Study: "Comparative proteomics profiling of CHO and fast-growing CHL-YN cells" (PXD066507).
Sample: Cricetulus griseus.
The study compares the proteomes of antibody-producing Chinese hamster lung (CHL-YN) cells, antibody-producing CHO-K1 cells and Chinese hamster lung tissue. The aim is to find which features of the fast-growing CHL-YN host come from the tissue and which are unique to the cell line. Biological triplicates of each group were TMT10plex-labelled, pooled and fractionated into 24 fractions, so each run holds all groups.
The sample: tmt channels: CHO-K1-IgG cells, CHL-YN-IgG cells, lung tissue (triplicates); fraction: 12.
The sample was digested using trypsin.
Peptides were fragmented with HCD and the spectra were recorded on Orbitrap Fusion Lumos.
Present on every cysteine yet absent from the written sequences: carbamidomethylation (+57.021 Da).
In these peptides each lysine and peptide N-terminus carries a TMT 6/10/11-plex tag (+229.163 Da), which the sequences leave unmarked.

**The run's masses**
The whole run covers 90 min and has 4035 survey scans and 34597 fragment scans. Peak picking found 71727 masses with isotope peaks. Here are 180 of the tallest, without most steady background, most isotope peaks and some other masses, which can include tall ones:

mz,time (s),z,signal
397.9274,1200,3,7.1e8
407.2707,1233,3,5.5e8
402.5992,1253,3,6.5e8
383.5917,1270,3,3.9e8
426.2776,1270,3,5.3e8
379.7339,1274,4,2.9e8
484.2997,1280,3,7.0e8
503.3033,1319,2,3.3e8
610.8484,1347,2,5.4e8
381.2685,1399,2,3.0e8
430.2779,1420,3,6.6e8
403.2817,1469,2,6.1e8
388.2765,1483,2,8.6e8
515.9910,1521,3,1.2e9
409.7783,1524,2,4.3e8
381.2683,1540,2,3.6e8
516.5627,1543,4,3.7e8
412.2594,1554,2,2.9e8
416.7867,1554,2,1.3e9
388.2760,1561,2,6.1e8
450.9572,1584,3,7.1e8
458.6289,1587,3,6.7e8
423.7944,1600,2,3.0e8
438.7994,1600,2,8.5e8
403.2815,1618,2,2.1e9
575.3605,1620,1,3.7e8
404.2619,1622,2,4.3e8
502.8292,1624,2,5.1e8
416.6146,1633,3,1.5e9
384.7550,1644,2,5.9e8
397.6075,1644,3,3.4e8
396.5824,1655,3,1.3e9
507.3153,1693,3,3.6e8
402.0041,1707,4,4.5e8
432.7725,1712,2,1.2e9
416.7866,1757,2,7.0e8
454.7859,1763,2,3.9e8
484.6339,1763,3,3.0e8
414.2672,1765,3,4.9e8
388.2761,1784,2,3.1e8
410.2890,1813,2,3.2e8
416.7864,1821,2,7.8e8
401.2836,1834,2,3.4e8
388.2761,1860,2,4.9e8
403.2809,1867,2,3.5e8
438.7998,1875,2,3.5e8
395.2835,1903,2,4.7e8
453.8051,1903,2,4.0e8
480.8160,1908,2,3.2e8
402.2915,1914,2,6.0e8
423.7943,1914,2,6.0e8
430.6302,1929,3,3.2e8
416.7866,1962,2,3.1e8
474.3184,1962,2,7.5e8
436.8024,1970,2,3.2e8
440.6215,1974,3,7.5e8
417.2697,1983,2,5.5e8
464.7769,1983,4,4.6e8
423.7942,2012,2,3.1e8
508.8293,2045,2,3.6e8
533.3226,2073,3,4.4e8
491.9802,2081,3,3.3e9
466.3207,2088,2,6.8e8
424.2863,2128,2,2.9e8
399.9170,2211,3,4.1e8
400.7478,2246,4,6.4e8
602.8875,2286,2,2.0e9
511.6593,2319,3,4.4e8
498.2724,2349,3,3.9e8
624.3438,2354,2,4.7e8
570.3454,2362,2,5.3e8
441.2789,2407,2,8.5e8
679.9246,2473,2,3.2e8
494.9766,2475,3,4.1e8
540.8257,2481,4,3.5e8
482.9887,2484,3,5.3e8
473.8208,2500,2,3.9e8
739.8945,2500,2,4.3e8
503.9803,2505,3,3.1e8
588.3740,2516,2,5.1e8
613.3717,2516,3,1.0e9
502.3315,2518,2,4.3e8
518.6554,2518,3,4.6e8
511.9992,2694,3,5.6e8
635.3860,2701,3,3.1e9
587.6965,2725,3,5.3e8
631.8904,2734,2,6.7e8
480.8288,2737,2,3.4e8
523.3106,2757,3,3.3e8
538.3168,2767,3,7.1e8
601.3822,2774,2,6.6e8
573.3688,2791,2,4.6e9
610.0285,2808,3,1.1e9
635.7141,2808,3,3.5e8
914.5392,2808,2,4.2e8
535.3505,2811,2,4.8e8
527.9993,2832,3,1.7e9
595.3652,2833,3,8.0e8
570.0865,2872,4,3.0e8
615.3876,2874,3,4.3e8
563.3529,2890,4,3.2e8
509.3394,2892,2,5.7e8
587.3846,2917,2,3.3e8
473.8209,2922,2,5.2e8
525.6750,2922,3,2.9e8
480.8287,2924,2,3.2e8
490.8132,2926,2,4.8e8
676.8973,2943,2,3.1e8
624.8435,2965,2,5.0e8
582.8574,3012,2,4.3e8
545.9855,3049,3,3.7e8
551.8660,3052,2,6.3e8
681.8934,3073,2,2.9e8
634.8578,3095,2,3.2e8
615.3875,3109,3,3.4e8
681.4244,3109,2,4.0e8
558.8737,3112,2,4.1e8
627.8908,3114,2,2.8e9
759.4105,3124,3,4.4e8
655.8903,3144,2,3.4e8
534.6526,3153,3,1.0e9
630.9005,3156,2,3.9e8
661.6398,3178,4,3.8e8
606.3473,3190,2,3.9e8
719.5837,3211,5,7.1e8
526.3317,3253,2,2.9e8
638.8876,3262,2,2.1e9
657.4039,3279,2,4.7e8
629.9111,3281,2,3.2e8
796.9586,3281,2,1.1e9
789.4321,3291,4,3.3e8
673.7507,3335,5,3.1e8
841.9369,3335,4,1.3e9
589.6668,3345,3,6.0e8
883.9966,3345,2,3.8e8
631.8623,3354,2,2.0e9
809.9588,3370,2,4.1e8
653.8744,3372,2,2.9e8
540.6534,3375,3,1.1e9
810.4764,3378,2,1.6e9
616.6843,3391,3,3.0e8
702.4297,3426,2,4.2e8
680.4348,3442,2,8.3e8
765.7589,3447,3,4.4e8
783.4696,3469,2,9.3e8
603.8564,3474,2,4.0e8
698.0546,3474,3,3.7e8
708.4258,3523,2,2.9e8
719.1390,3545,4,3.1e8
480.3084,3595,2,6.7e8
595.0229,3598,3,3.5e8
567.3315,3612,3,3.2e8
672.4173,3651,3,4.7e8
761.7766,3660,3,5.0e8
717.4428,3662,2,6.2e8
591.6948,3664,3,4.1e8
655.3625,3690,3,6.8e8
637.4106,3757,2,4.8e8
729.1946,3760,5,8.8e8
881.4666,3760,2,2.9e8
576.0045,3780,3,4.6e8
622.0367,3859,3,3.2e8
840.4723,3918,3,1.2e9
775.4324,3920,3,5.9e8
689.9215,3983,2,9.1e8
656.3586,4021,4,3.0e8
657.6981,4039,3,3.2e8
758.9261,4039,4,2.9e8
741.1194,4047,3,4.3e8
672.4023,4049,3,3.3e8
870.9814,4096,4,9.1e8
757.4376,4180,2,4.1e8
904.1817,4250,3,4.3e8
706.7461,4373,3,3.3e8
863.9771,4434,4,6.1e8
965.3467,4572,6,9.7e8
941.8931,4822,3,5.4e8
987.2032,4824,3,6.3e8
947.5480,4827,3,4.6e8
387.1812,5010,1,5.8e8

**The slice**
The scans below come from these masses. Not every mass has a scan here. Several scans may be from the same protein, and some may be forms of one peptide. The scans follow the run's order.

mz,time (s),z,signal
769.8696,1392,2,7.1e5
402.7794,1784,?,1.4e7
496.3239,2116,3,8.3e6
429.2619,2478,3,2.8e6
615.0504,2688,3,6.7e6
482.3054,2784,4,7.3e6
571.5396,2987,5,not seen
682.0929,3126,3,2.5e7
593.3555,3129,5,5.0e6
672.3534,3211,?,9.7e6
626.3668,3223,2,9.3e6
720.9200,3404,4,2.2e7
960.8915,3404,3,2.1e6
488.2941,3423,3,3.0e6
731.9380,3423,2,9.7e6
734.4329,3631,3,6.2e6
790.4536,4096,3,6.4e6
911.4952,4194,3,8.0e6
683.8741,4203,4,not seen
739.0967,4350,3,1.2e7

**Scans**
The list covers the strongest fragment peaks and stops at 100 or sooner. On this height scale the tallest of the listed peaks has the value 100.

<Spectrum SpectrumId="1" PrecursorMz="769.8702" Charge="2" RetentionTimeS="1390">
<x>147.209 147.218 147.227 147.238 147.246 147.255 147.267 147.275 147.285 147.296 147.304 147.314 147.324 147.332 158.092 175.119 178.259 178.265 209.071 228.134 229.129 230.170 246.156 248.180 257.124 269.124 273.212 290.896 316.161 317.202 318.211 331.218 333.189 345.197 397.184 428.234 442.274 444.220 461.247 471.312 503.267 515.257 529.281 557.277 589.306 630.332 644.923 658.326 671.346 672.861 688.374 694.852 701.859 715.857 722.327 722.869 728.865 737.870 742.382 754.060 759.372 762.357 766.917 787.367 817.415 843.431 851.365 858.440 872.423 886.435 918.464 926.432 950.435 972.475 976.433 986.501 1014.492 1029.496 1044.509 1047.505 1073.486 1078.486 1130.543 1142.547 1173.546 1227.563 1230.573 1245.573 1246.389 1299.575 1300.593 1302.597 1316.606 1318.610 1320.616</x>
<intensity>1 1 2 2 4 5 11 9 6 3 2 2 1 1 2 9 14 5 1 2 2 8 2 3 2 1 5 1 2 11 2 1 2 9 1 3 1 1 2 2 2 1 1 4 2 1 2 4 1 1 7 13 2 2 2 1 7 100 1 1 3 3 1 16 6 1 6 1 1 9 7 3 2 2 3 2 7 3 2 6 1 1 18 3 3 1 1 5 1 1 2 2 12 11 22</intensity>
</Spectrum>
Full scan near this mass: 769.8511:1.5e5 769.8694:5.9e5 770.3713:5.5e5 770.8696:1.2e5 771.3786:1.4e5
Assignment: DM[Oxidation]ETEVQQSAR (confidence 0.99)
Protein: Polymerase (RNA) I polypeptide E (Polr1e, A0A8C2QDS2)
Peak assignments:
y1-NH3: 158.092
y1: 175.119
y2-NH3: 229.129
tag ion: 230.170
y2: 246.156
y3-NH3: 316.161
a1: 317.202
y3: 333.189
b1: 345.197
b2-CH4SO: 428.234
y4-NH3: 444.220
y4: 461.247
y9-H2O²⁺: 515.257
b3-CH4SO: 557.277
y5: 589.306
b4-CH4SO: 658.326
y6-NH3: 671.346
y6: 688.374
b4: 722.327
prec-CH4SO²⁺: 737.870
b5-CH4SO: 787.367
y7: 817.415
b5: 851.365
b6-CH4SO: 886.435
y8: 918.464
b6: 950.435
b7-CH4SO: 1014.492
y9-H2O: 1029.496
y9: 1047.505
b7: 1078.486
y10-CH4SO: 1130.543
b8-CH4SO: 1142.547

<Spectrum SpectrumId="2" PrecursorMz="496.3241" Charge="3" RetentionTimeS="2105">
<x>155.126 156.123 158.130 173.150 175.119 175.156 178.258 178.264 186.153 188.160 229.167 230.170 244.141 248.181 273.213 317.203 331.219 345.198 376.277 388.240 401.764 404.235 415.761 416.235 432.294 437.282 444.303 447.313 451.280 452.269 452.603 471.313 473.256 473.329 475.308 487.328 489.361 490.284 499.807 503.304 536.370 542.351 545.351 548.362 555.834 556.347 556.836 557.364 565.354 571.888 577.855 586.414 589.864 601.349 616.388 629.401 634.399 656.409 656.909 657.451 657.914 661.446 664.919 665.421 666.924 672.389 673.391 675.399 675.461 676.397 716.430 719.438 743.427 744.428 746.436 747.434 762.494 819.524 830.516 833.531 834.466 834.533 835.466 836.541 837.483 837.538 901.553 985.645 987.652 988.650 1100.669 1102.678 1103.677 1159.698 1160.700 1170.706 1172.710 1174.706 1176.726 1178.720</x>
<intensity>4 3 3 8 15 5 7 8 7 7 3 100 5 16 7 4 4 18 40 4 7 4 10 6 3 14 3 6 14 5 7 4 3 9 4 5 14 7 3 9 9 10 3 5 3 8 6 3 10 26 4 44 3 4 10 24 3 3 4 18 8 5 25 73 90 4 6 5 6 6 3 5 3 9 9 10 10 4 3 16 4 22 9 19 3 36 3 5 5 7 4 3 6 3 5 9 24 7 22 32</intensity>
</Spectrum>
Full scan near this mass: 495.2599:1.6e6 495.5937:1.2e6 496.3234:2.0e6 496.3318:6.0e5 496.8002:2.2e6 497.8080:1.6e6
Assignment: DAGKAPLK (confidence 0.99)
Protein: Filamin, beta (Flnb, G3HFM4)
Peak assignments:
tag ion: 230.170
a1: 317.203
b1: 345.198
y1: 376.277
a2: 388.240
b4²⁺: 415.761
b2: 416.235
b5²⁺: 451.280
b3: 473.256
y2: 489.361
b6²⁺: 499.807
y6²⁺: 536.370
b7²⁺: 556.347
y7²⁺: 571.888
y3: 586.414
y4: 657.451
b4: 830.516
b5: 901.553

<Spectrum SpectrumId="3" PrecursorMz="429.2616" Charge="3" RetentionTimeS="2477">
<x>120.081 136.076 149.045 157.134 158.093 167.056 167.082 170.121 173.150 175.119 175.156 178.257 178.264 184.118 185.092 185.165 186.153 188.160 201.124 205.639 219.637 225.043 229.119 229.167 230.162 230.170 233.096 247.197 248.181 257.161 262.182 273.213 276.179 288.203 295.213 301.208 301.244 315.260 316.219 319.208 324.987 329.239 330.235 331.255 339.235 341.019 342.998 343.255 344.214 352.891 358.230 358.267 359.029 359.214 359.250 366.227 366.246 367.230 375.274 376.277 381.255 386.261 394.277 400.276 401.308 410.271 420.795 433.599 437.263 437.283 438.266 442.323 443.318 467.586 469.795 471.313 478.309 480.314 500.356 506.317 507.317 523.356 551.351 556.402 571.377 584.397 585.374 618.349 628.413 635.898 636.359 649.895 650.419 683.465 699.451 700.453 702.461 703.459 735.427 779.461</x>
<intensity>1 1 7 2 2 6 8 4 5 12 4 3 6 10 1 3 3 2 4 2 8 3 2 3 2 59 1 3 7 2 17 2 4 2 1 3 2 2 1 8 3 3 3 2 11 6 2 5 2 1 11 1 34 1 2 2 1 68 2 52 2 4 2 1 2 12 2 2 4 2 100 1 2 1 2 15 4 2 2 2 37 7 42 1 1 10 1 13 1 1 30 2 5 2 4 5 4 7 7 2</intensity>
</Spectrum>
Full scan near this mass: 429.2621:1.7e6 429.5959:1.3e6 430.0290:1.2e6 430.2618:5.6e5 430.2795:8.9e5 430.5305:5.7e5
Assignment: HALVEMK (confidence 0.99)
Protein: Targeting protein for Xklp2 isoform X1 (Tpx2, A0A9J7G6C5)
Peak assignments:
b1²⁺: 184.118
internal-VE-CO: 201.124
b2²⁺: 219.637
internal-VE: 229.119
tag ion: 230.170
b3²⁺: 276.179
a1: 339.235
y1-H2O: 358.267
y4-H2O²⁺: 359.214
y1-NH3: 359.250
b1: 367.230
y1: 376.277
a2: 410.271
b2: 438.266
y2: 507.317
a3: 523.356
b3: 551.351
y3-H2O: 618.349
y3: 636.359
b4: 650.419
y4: 735.427
b5: 779.461

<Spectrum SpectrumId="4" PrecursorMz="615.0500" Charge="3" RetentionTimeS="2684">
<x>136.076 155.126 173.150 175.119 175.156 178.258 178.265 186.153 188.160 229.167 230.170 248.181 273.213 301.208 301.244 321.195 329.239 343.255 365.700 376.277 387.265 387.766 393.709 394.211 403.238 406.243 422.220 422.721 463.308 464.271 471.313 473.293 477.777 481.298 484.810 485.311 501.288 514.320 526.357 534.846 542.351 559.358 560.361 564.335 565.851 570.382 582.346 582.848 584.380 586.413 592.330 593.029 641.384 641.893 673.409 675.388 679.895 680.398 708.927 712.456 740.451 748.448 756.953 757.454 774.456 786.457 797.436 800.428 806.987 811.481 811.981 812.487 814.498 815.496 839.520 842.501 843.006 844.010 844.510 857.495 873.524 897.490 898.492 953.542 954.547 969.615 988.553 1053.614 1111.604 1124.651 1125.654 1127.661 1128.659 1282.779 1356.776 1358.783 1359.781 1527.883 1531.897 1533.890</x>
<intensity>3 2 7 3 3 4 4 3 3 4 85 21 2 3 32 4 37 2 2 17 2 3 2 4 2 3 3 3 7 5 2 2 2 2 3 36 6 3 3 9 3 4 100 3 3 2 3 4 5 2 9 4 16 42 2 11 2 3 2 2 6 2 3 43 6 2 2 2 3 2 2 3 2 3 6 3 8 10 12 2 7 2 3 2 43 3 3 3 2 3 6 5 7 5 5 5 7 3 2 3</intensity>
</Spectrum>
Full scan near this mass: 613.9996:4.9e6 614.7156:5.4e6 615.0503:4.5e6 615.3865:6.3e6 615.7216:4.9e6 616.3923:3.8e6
Assignment: VPAKDVVDPSK at M+1 (confidence 0.99)
Protein: Filamin, beta (Flnb, G3HFM4)
Peak assignments:
tag ion: 230.170
a1: 301.244
b1: 329.239
y1: 376.277
y2: 463.308
internal-KD: 473.293
b5²⁺: 485.311
internal-PAK: 526.357
b6²⁺: 534.846
y3-H2O: 542.351
y3: 560.361
b7²⁺: 584.380
internal-PAKD: 641.384
b8²⁺: 641.893
y8²⁺: 673.409
y4: 675.388
y9²⁺: 708.927
internal-PAKDV: 740.451
y10-H2O²⁺: 748.448
y10²⁺: 757.454
y5: 774.456
internal-PAKDVV: 839.520
y6: 873.524
b5: 969.615
y7: 988.553
b8: 1282.779

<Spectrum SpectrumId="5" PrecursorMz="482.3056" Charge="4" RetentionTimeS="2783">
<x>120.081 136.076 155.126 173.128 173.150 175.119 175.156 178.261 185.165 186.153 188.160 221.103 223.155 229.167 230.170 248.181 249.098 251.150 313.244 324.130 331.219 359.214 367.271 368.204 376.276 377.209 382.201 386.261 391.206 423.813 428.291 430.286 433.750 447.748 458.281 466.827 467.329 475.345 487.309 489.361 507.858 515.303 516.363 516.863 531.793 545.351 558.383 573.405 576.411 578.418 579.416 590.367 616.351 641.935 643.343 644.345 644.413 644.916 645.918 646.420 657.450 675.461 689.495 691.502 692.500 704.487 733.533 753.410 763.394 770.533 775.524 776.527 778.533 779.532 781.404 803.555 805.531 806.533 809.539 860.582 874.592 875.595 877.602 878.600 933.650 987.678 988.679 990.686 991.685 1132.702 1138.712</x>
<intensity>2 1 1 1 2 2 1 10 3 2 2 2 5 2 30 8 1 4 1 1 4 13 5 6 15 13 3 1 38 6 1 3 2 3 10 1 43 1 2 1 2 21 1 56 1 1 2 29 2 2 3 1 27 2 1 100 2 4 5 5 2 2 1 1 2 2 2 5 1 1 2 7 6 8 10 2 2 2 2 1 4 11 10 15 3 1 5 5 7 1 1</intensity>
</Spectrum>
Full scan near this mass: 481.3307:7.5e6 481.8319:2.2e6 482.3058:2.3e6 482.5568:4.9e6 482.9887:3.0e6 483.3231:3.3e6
Assignment: EVGEHLVSIKK (confidence 0.99)
Protein: Filamin, beta (Flnb, G3HFM4)
Peak assignments:
internal-HL-CO: 223.155
tag ion: 230.170
internal-HL: 251.150
internal-GEH: 324.130
a1: 331.219
b1: 359.214
y2²⁺: 367.271
y1: 376.276
b5-H2O²⁺: 382.201
b5²⁺: 391.206
y3²⁺: 423.813
y7³⁺: 428.291
a2: 430.286
b6²⁺: 447.748
b2: 458.281
y4²⁺: 467.329
a3: 487.309
y5-H2O²⁺: 507.858
b3: 515.303
y5²⁺: 516.863
b8-H2O²⁺: 531.793
internal-SIK: 558.383
y6²⁺: 573.405
a4: 616.351
y7²⁺: 641.935
b4: 644.345
internal-VSIK: 657.450
y2: 733.533
a5: 753.410
b5-H2O: 763.394
b5: 781.404
y4: 933.650

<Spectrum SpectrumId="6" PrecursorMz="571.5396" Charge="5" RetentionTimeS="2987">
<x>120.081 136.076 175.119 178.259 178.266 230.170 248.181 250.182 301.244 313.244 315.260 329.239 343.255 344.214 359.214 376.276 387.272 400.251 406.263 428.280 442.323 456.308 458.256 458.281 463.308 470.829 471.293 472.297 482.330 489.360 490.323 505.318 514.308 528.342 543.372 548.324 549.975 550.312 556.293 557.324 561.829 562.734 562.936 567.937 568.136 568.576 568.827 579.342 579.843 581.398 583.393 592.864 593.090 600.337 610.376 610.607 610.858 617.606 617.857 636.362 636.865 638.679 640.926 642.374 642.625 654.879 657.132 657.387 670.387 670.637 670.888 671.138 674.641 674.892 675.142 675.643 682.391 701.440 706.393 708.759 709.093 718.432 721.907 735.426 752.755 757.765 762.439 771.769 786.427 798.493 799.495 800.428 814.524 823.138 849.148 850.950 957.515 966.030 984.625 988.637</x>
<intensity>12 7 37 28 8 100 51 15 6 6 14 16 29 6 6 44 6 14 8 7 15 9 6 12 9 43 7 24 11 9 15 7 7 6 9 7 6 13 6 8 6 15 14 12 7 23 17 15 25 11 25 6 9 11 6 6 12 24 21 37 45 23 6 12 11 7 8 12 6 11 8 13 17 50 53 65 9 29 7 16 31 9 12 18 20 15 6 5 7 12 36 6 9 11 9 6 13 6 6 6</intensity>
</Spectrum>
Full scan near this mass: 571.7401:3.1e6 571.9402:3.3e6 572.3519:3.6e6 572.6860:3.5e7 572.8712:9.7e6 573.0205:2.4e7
Assignment: IRVPTKEEEEEDKPVVIR (confidence 0.99)
Protein: Targeting protein for Xklp2 isoform X1 (Tpx2, A0A9J7G6C5)
Peak assignments:
y1: 175.119
tag ion: 230.170
b2²⁺: 250.182
a1: 315.260
b1: 343.255
y3: 387.272
b7³⁺: 428.280
y6²⁺: 470.829
b8³⁺: 471.293
b2-NH3: 482.330
b9³⁺: 514.308
y7²⁺: 528.342
b10³⁺: 557.324
prec-H2O⁵⁺: 567.937
prec-NH3⁵⁺: 568.136
b3-NH3: 581.398
y5: 583.393
y8²⁺: 592.864
b11³⁺: 600.337
b12³⁺: 638.679
y9²⁺: 657.387
y10²⁺: 721.907
y15³⁺: 752.755
b13³⁺: 757.765
b9-NH3²⁺: 762.439
y11²⁺: 786.427
b15³⁺: 823.138
y12²⁺: 850.950
b12²⁺: 957.515

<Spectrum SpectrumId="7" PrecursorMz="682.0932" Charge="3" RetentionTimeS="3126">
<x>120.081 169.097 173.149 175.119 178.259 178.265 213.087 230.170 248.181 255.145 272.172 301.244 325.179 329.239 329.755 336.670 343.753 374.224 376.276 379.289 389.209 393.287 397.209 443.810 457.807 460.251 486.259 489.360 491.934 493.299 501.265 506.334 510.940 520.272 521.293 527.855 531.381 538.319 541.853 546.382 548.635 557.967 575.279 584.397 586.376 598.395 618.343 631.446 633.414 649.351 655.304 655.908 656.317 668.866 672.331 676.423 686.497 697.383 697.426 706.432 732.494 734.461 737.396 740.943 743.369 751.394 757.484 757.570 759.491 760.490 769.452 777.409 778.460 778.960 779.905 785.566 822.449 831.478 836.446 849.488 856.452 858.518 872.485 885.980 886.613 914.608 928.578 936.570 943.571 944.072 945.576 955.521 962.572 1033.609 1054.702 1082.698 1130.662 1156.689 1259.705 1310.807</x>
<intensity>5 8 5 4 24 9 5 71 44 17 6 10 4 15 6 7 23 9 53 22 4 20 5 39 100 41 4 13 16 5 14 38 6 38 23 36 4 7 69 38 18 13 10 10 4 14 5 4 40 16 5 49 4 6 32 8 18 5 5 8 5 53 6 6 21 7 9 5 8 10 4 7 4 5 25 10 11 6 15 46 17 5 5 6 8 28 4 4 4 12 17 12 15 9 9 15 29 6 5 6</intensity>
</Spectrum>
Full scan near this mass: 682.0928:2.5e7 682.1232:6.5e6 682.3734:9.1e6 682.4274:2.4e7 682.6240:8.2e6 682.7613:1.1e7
Assignment: VKVEPAIDTSGIK (confidence 0.99)
Protein: Filamin, beta (Flnb, G3HFM4)
Peak assignments:
internal-PA: 169.097
tag ion: 230.170
a1: 301.244
b1: 329.239
b2²⁺: 343.753
y1: 376.276
b3²⁺: 393.287
internal-VEPA: 397.209
b4²⁺: 457.807
y2: 489.360
b5²⁺: 506.334
b6²⁺: 541.853
y3: 546.382
internal-KVE: 586.376
b7²⁺: 598.395
y4: 633.414
b8²⁺: 655.908
prec-NH3³⁺: 676.423
b2: 686.497
b9-H2O²⁺: 697.426
b9²⁺: 706.432
y5: 734.461
b10-H2O²⁺: 740.943
a3: 757.570
b11-H2O²⁺: 769.452
b11²⁺: 778.460
b11²⁺ 13C: 778.960
b3: 785.566
y6-H2O: 831.478
y6: 849.488
y12²⁺: 858.518
a4: 886.613
b4: 914.608
y7: 962.572
y8: 1033.609
a6: 1054.702
b6: 1082.698
y9: 1130.662
y10: 1259.705
b8: 1310.807

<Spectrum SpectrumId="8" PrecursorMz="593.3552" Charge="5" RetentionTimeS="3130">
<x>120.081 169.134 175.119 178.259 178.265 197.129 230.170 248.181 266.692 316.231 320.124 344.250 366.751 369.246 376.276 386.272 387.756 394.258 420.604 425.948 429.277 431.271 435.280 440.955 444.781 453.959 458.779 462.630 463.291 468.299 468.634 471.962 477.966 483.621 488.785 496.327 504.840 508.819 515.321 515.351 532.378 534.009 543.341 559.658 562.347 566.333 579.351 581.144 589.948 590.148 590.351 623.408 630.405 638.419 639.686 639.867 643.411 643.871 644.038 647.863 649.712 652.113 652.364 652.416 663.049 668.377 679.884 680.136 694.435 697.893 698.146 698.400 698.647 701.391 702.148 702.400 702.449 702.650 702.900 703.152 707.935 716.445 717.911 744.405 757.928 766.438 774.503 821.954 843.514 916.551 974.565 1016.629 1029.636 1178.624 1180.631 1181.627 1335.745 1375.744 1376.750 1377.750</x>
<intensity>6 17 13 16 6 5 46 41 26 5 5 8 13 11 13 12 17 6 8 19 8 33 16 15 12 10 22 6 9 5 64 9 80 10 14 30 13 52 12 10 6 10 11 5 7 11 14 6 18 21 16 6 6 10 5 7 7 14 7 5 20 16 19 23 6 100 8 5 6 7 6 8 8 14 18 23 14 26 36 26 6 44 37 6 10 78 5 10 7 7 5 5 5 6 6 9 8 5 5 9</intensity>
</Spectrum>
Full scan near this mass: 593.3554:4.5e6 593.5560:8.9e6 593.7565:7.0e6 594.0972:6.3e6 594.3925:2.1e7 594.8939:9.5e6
Assignment: RPPAKPPTQPVGFDLEIEKR (confidence 0.99)
Protein: Targeting protein for Xklp2 isoform X1 (Tpx2, A0A9J7G6C5)
Peak assignments:
immonium F: 120.081
internal-PV-CO: 169.134
y1: 175.119
internal-PV: 197.129
tag ion: 230.170
y2²⁺: 266.692
internal-GFD: 320.124
b6³⁺: 369.246
b1: 386.272
y4²⁺: 387.756
b8³⁺: 435.280
b9³⁺: 477.966
b5-NH3²⁺: 496.327
b5²⁺: 504.840
y6²⁺: 508.819
y2-NH3: 515.351
y2: 532.378
b11³⁺: 543.341
b12³⁺: 562.347
y7²⁺: 566.333
prec-NH3⁵⁺: 589.948
prec-NH3⁵⁺ 13C: 590.148
prec-NH3⁵⁺ 13C2: 590.351
internal-PPAK: 623.408
y8²⁺: 639.867
y3-H2O: 643.411
b14³⁺: 649.712
y15³⁺: 652.364
b8²⁺: 652.416
y9²⁺: 668.377
b9-NH3²⁺: 707.935
b9²⁺: 716.445
y10²⁺: 717.911
y11-NH3²⁺: 757.928
y11²⁺: 766.438
y4: 774.503
y12-NH3²⁺: 821.954
b13²⁺: 916.551
y6: 1016.629
y9: 1335.745

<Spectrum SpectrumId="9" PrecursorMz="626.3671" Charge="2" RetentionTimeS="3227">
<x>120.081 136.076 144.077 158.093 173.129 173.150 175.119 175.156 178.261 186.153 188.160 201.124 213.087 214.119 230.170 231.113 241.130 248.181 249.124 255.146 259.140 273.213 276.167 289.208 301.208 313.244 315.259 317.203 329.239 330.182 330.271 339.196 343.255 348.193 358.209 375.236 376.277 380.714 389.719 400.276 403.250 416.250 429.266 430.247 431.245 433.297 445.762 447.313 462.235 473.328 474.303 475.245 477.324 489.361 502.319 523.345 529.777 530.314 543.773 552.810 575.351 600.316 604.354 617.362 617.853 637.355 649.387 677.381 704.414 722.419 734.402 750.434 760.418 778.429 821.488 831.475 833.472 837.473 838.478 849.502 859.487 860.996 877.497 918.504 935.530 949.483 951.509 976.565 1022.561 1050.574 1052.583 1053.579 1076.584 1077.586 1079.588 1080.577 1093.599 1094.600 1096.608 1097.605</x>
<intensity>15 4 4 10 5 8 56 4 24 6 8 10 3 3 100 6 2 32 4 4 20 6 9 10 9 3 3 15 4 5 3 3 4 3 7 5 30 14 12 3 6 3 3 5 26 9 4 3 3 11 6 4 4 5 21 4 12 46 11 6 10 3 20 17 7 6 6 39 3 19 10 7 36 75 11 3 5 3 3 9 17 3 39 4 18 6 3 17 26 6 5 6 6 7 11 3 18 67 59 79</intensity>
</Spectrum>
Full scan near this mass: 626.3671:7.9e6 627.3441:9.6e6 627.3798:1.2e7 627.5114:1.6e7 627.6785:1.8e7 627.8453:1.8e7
Assignment: SNVFTVVTR (confidence 0.99)
Protein: Filamin, beta (Flnb, G3HFM4)
Peak assignments:
immonium F: 120.081
y1-NH3: 158.093
internal-TV-CO: 173.129
y1: 175.119
internal-TV: 201.124
internal-NV: 214.119
tag ion: 230.170
internal-FT-H2O: 231.113
internal-FT: 249.124
y2-NH3: 259.140
y2: 276.167
a1: 289.208
b1: 317.203
internal-VFT-H2O: 330.182
internal-VFT: 348.193
y3-NH3: 358.209
y3: 375.236
a2: 403.250
b2: 431.245
internal-NVFT: 462.235
y4: 474.303
a3: 502.319
b3: 530.314
y5: 575.351
prec-H2O²⁺: 617.362
prec-NH3²⁺: 617.853
a4: 649.387
b4: 677.381
y6-H2O: 704.414
y6: 722.419
a5: 750.434
b5-H2O: 760.418
b5: 778.429
y7: 821.488
a6: 849.502
b6-H2O: 859.487
b6: 877.497
y8-NH3: 918.504
y8: 935.530
b7: 976.565

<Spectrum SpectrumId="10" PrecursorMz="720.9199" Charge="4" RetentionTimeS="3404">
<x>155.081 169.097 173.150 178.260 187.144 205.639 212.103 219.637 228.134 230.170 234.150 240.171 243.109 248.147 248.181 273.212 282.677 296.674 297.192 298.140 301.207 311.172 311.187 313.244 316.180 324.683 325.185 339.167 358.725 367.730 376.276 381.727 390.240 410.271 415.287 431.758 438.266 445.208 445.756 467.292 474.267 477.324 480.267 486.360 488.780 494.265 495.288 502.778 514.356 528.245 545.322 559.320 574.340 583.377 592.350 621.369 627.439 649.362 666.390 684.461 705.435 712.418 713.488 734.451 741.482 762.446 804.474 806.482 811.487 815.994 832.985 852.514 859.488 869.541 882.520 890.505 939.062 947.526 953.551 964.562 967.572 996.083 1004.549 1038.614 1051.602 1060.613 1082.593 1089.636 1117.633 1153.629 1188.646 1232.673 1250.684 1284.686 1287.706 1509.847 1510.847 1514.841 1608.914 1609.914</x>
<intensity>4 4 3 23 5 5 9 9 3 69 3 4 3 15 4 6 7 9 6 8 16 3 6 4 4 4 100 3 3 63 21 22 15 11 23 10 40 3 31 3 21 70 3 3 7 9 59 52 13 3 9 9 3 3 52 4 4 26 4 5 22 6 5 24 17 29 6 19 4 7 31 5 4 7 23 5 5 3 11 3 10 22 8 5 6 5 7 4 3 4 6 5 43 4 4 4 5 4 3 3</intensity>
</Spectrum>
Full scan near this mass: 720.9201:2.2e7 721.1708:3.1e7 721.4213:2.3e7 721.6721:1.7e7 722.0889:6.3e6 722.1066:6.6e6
Assignment: AHGPGLQGGLVGKPAEFTIDTK (confidence 0.99)
Protein: Filamin, beta (Flnb, G3HFM4)
Peak assignments:
internal-GP: 155.081
internal-PA: 169.097
internal-GPG: 212.103
b2²⁺: 219.637
internal-GGL: 228.134
tag ion: 230.170
internal-QGG: 243.109
b3²⁺: 248.147
a1: 273.212
b4²⁺: 296.674
internal-PAE: 298.140
b1: 301.207
b5-H2O²⁺: 316.180
b5²⁺: 325.185
y1: 376.276
b6²⁺: 381.727
a2: 410.271
internal-GK: 415.287
b2: 438.266
internal-PAEF: 445.208
b7²⁺: 445.756
a3: 467.292
b8²⁺: 474.267
y2: 477.324
b9-NH3²⁺: 494.265
b3: 495.288
b9²⁺: 502.778
internal-VGK: 514.356
b10²⁺: 559.320
y3-H2O: 574.340
internal-GKPA: 583.377
a5: 621.369
internal-LVGK: 627.439
b5: 649.362
y4: 705.435
a6: 734.451
b6: 762.446
y10²⁺: 804.474
y5: 806.482
b13²⁺: 815.994
y11²⁺: 832.985
y12²⁺: 882.520
b7: 890.505
y13²⁺: 939.062
b8: 947.526
y6: 953.551
b16²⁺: 964.562
y14²⁺: 967.572
y15²⁺: 996.083
b9: 1004.549
y16-NH3²⁺: 1051.602
y7: 1082.593
a10: 1089.636
b10: 1117.633
y8: 1153.629
y9-H2O: 1232.673
y9: 1250.684

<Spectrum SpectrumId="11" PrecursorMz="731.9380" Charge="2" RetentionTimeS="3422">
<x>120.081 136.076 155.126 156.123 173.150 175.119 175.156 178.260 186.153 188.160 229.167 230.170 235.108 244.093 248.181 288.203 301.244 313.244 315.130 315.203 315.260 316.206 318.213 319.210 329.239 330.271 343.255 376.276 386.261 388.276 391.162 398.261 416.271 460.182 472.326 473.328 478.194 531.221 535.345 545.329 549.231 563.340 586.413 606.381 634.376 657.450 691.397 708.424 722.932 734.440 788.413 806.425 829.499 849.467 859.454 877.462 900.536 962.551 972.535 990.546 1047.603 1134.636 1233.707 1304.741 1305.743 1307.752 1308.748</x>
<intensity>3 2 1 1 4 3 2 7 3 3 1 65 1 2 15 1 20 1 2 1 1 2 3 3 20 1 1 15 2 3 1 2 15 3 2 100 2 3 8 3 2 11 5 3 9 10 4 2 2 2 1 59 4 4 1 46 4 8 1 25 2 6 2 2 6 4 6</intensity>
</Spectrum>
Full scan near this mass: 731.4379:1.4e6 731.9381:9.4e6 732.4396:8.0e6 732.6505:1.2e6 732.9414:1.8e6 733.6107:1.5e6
Assignment: VSFAGDAIPK (confidence 0.99)
Protein: Filamin, beta (Flnb, G3HFM4)
Peak assignments:
immonium F: 120.081
tag ion: 230.170
internal-SF: 235.108
internal-AGD: 244.093
a1: 301.244
internal-AGDA: 315.130
b1: 329.239
y1: 376.276
a2: 388.276
internal-FAGD: 391.162
b2-H2O: 398.261
b2: 416.271
y2: 473.328
a3: 535.345
b3-H2O: 545.329
b3: 563.340
y3: 586.413
a4: 606.381
b4: 634.376
y4: 657.450
b5: 691.397
prec-H2O²⁺: 722.932
b6-H2O: 788.413
b6: 806.425
y6: 829.499
a7: 849.467
b7-H2O: 859.454
b7: 877.462
y7: 900.536
a8: 962.551
b8-H2O: 972.535
b8: 990.546
y8: 1047.603
y9: 1134.636

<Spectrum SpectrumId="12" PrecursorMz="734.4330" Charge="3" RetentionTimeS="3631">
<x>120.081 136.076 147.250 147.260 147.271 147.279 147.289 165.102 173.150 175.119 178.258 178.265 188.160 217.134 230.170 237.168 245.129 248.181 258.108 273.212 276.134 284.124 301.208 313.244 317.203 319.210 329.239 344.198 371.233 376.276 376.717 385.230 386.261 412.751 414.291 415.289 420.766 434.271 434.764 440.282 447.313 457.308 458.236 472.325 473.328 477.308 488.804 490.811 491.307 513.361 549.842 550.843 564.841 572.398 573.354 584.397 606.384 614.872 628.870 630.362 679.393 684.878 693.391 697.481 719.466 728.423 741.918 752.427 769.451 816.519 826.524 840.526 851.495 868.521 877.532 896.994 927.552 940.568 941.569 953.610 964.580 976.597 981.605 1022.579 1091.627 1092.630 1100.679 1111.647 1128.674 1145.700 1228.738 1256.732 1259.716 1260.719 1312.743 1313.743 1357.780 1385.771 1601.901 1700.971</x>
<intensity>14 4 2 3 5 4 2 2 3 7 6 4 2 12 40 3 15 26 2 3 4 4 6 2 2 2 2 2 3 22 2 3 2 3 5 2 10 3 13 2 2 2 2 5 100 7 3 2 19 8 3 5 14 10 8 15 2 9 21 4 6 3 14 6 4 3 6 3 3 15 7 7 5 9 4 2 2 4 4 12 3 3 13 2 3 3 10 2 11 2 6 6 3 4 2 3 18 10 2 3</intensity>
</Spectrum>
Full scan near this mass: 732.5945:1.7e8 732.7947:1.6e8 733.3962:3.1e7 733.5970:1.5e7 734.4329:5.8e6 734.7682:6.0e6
Assignment: ARPNTVIFQEPFVPK (confidence 0.99)
Protein: Targeting protein for Xklp2 isoform X1 (Tpx2, A0A9J7G6C5)
Peak assignments:
immonium F: 120.081
internal-PF-CO: 217.134
tag ion: 230.170
y2²⁺: 237.168
internal-PF: 245.129
internal-QE: 258.108
a1: 273.212
internal-FQ: 276.134
b1: 301.208
internal-PFV: 344.198
y1: 376.276
b5-NH3²⁺: 376.717
b5²⁺: 385.230
b6²⁺: 434.764
b2-NH3: 440.282
b2: 457.308
y2: 473.328
b7²⁺: 491.307
b8²⁺: 564.841
y3: 572.398
b9²⁺: 628.870
b10-NH3²⁺: 684.878
b10²⁺: 693.391
y4: 719.466
prec-H2O³⁺: 728.423
b11²⁺: 741.918
b5-NH3: 752.427
b5: 769.451
y5: 816.519
a6: 840.526
b6-NH3: 851.495
b6: 868.521
y6-H2O: 927.552
a7: 953.610
b7-NH3: 964.580
b7: 981.605
a8: 1100.679
b8-NH3: 1111.647
b8: 1128.674
a9: 1228.738
b9: 1256.732
a10: 1357.780
b10: 1385.771

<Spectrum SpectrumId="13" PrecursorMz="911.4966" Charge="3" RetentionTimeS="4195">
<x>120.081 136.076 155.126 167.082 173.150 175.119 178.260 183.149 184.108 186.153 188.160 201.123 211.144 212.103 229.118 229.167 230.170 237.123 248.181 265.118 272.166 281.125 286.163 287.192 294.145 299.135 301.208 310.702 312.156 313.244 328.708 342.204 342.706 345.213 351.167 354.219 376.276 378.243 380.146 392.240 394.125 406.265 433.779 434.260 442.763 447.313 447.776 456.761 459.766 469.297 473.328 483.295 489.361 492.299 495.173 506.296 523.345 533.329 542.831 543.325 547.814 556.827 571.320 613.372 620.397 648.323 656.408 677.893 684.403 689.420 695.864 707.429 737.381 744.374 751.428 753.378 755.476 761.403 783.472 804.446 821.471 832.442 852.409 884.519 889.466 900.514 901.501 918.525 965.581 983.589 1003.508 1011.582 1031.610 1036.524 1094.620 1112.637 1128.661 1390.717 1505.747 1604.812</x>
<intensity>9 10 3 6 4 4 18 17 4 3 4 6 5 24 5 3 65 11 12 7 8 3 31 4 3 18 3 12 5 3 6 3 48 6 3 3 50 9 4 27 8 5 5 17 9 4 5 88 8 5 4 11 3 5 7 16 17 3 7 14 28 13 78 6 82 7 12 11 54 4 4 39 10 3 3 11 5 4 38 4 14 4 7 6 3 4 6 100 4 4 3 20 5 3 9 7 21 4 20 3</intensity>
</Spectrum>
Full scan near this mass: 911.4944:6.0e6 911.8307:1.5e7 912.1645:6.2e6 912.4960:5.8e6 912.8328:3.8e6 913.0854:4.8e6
Assignment: GFHLVEVTYDDVPIPNSPFK (confidence 0.99)
Protein: Filamin, beta (Flnb, G3HFM4)
Peak assignments:
immonium F: 120.081
immonium Y: 136.076
internal-PI-CO: 183.149
internal-PN-CO: 184.108
internal-VT: 201.123
internal-PI: 211.144
internal-PN: 212.103
internal-VE: 229.118
tag ion: 230.170
internal-TY-CO: 237.123
internal-TY: 265.118
internal-PNS-H2O: 281.125
b3²⁺: 286.163
b1: 287.192
internal-PNS: 299.135
y3²⁺: 310.702
internal-DVP: 312.156
internal-LVE: 342.204
b4²⁺: 342.706
y4-H2O²⁺: 345.213
y4²⁺: 354.219
y1: 376.276
internal-TYD: 380.146
b5²⁺: 392.240
internal-YDD: 394.125
a2: 406.265
b2: 434.260
b6²⁺: 456.761
y6²⁺: 459.766
internal-TYDD: 495.173
b7²⁺: 506.296
y2: 523.345
a3: 543.325
b8-H2O²⁺: 547.814
b3: 571.320
y3: 620.397
a4: 656.408
b4: 684.403
y4-H2O: 689.420
b10²⁺: 695.864
y4: 707.429
b11-H2O²⁺: 744.374
b11²⁺: 753.378
a5: 755.476
b5: 783.472
y5-NH3: 804.446
y5: 821.471
y6-H2O: 900.514
y6-NH3: 901.501
y6: 918.525
a7: 983.589
b7: 1011.582
y7: 1031.610
b8-H2O: 1094.620
b8: 1112.637
y8: 1128.661
b10: 1390.717
b11: 1505.747
b12: 1604.812

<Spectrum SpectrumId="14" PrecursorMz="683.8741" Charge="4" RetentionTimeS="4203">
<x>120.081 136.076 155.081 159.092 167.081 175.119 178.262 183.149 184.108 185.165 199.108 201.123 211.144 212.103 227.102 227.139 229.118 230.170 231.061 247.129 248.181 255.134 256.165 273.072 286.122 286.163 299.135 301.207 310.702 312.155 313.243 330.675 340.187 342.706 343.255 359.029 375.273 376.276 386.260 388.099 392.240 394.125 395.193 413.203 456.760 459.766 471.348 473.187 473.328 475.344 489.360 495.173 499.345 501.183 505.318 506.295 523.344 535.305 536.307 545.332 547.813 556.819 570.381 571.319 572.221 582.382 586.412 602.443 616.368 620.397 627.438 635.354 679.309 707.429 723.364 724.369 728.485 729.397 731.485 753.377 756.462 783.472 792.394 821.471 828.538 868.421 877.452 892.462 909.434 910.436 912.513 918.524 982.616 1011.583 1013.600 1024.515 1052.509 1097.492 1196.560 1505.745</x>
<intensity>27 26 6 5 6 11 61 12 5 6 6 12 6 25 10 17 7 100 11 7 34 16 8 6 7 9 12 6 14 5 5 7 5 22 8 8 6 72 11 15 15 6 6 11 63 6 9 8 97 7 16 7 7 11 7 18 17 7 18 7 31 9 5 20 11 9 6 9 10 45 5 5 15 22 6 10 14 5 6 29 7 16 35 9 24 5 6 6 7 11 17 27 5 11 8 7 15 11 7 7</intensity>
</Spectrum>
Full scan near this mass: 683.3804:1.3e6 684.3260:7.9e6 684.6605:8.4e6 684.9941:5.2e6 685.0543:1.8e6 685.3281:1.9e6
The same neutral mass as scan 13, at another charge and at about the same time. Shared peaks include scan 13's y1, y2, y3, y3²⁺, y4, y5, y6 and y6²⁺.
Assignment: GFHLVEVTYDDVPIPNSPFK (confidence 0.99)
Protein: Filamin, beta (Flnb, G3HFM4)
Peak assignments:
immonium F: 120.081
immonium Y: 136.076
tag ion: 230.170
b3²⁺: 286.163
internal-PNS: 299.135
y3²⁺: 310.702
internal-DVP: 312.155
b4²⁺: 342.706
y1: 376.276
b5²⁺: 392.240
internal-YDD: 394.125
b6²⁺: 456.760
y6²⁺: 459.766
internal-TYDD: 495.173
b7²⁺: 506.295
y2: 523.344
b8-H2O²⁺: 547.813
b8²⁺: 556.819
b3: 571.319
y3: 620.397
y4: 707.429
y11²⁺: 729.397
b11²⁺: 753.377
b5: 783.472
y5: 821.471
b6: 912.513
y6: 918.524
b7: 1011.583
y7-H2O: 1013.600
b11: 1505.745

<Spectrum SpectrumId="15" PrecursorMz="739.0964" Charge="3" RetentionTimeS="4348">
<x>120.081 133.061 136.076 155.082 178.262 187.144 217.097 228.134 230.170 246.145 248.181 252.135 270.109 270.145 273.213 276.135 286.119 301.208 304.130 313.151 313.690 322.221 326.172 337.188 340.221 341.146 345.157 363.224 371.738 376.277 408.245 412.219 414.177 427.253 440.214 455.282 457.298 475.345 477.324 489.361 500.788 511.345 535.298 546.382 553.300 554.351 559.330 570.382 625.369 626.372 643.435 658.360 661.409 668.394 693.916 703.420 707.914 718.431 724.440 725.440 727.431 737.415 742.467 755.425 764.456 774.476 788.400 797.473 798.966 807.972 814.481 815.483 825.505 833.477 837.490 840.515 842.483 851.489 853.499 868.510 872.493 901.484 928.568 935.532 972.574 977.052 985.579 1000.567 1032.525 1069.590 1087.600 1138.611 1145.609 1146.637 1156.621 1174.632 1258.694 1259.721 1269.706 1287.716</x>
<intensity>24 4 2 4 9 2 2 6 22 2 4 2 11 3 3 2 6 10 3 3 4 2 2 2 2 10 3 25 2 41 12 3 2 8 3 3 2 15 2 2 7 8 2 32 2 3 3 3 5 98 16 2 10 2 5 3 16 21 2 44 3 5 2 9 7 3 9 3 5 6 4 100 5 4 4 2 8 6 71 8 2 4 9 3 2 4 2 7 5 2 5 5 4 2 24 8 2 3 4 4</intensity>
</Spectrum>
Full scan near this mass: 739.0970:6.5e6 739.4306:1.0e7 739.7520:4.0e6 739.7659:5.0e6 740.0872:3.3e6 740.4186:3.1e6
Assignment: APLDVQFSSLLPGDAVK (confidence 0.99)
Protein: Filamin, beta (Flnb, G3HFM4)
Peak assignments:
immonium F: 120.081
internal-PG: 155.082
internal-VQ: 228.134
tag ion: 230.170
internal-PGD: 270.109
a1: 273.213
internal-QF: 276.135
b1: 301.208
internal-PLD: 326.172
internal-PGDA: 341.146
y1: 376.277
y6²⁺: 408.245
internal-PGDAV: 440.214
y2: 475.345
b3: 511.345
y3: 546.382
internal-PLDVQ: 553.300
b4: 626.372
y4: 661.409
y5: 718.431
b5: 725.440
y12-NH3²⁺: 737.415
y6-H2O: 797.473
y6: 815.483
a6: 825.505
b6: 853.499
y7: 928.568
a7: 972.574
b7: 1000.567
b8-H2O: 1069.590
b8: 1087.600
a9: 1146.637
b9-H2O: 1156.621
b9: 1174.632
a10: 1259.721
b10-H2O: 1269.706
b10: 1287.716

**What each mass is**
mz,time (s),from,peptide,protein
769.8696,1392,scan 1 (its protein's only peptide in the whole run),DM[Oxidation]ETEVQQSAR,Polr1e (rests on one peptide)
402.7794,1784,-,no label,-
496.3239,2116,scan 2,DAGKAPLK,Flnb
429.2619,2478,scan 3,HALVEMK,Tpx2
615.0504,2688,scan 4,VPAKDVVDPSK at M+1,Flnb
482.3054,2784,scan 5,EVGEHLVSIKK,Flnb
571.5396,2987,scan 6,IRVPTKEEEEEDKPVVIR,Tpx2
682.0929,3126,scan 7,VKVEPAIDTSGIK,Flnb
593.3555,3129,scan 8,RPPAKPPTQPVGFDLEIEKR,Tpx2
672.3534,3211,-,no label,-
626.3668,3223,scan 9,SNVFTVVTR,Flnb
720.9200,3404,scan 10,AHGPGLQGGLVGKPAEFTIDTK,Flnb
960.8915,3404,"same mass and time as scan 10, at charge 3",AHGPGLQGGLVGKPAEFTIDTK,Flnb
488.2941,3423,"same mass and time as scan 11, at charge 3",VSFAGDAIPK,Flnb
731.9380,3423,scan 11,VSFAGDAIPK,Flnb
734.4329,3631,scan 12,ARPNTVIFQEPFVPK,Tpx2
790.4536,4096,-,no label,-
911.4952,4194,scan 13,GFHLVEVTYDDVPIPNSPFK,Flnb
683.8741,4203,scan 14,GFHLVEVTYDDVPIPNSPFK,Flnb
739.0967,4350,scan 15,APLDVQFSSLLPGDAVK,Flnb

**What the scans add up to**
- Scans 2, 4, 5, 7, 9, 10, 11, 13, 14 and 15: 9 peptides of Filamin, beta (Flnb, G3HFM4). These scans cover residues 430-439, 674-681, 878-894, 1045-1066, 1220-1232, 1300-1319, 1346-1354, 1413-1423 and 1970-1980 of its 2602 residues.
- Scans 3, 6, 8 and 12: 4 peptides of Targeting protein for Xklp2 isoform X1 (Tpx2, A0A9J7G6C5). These scans cover residues 136-142, 423-442, 497-514 and 629-643 of its 748 residues.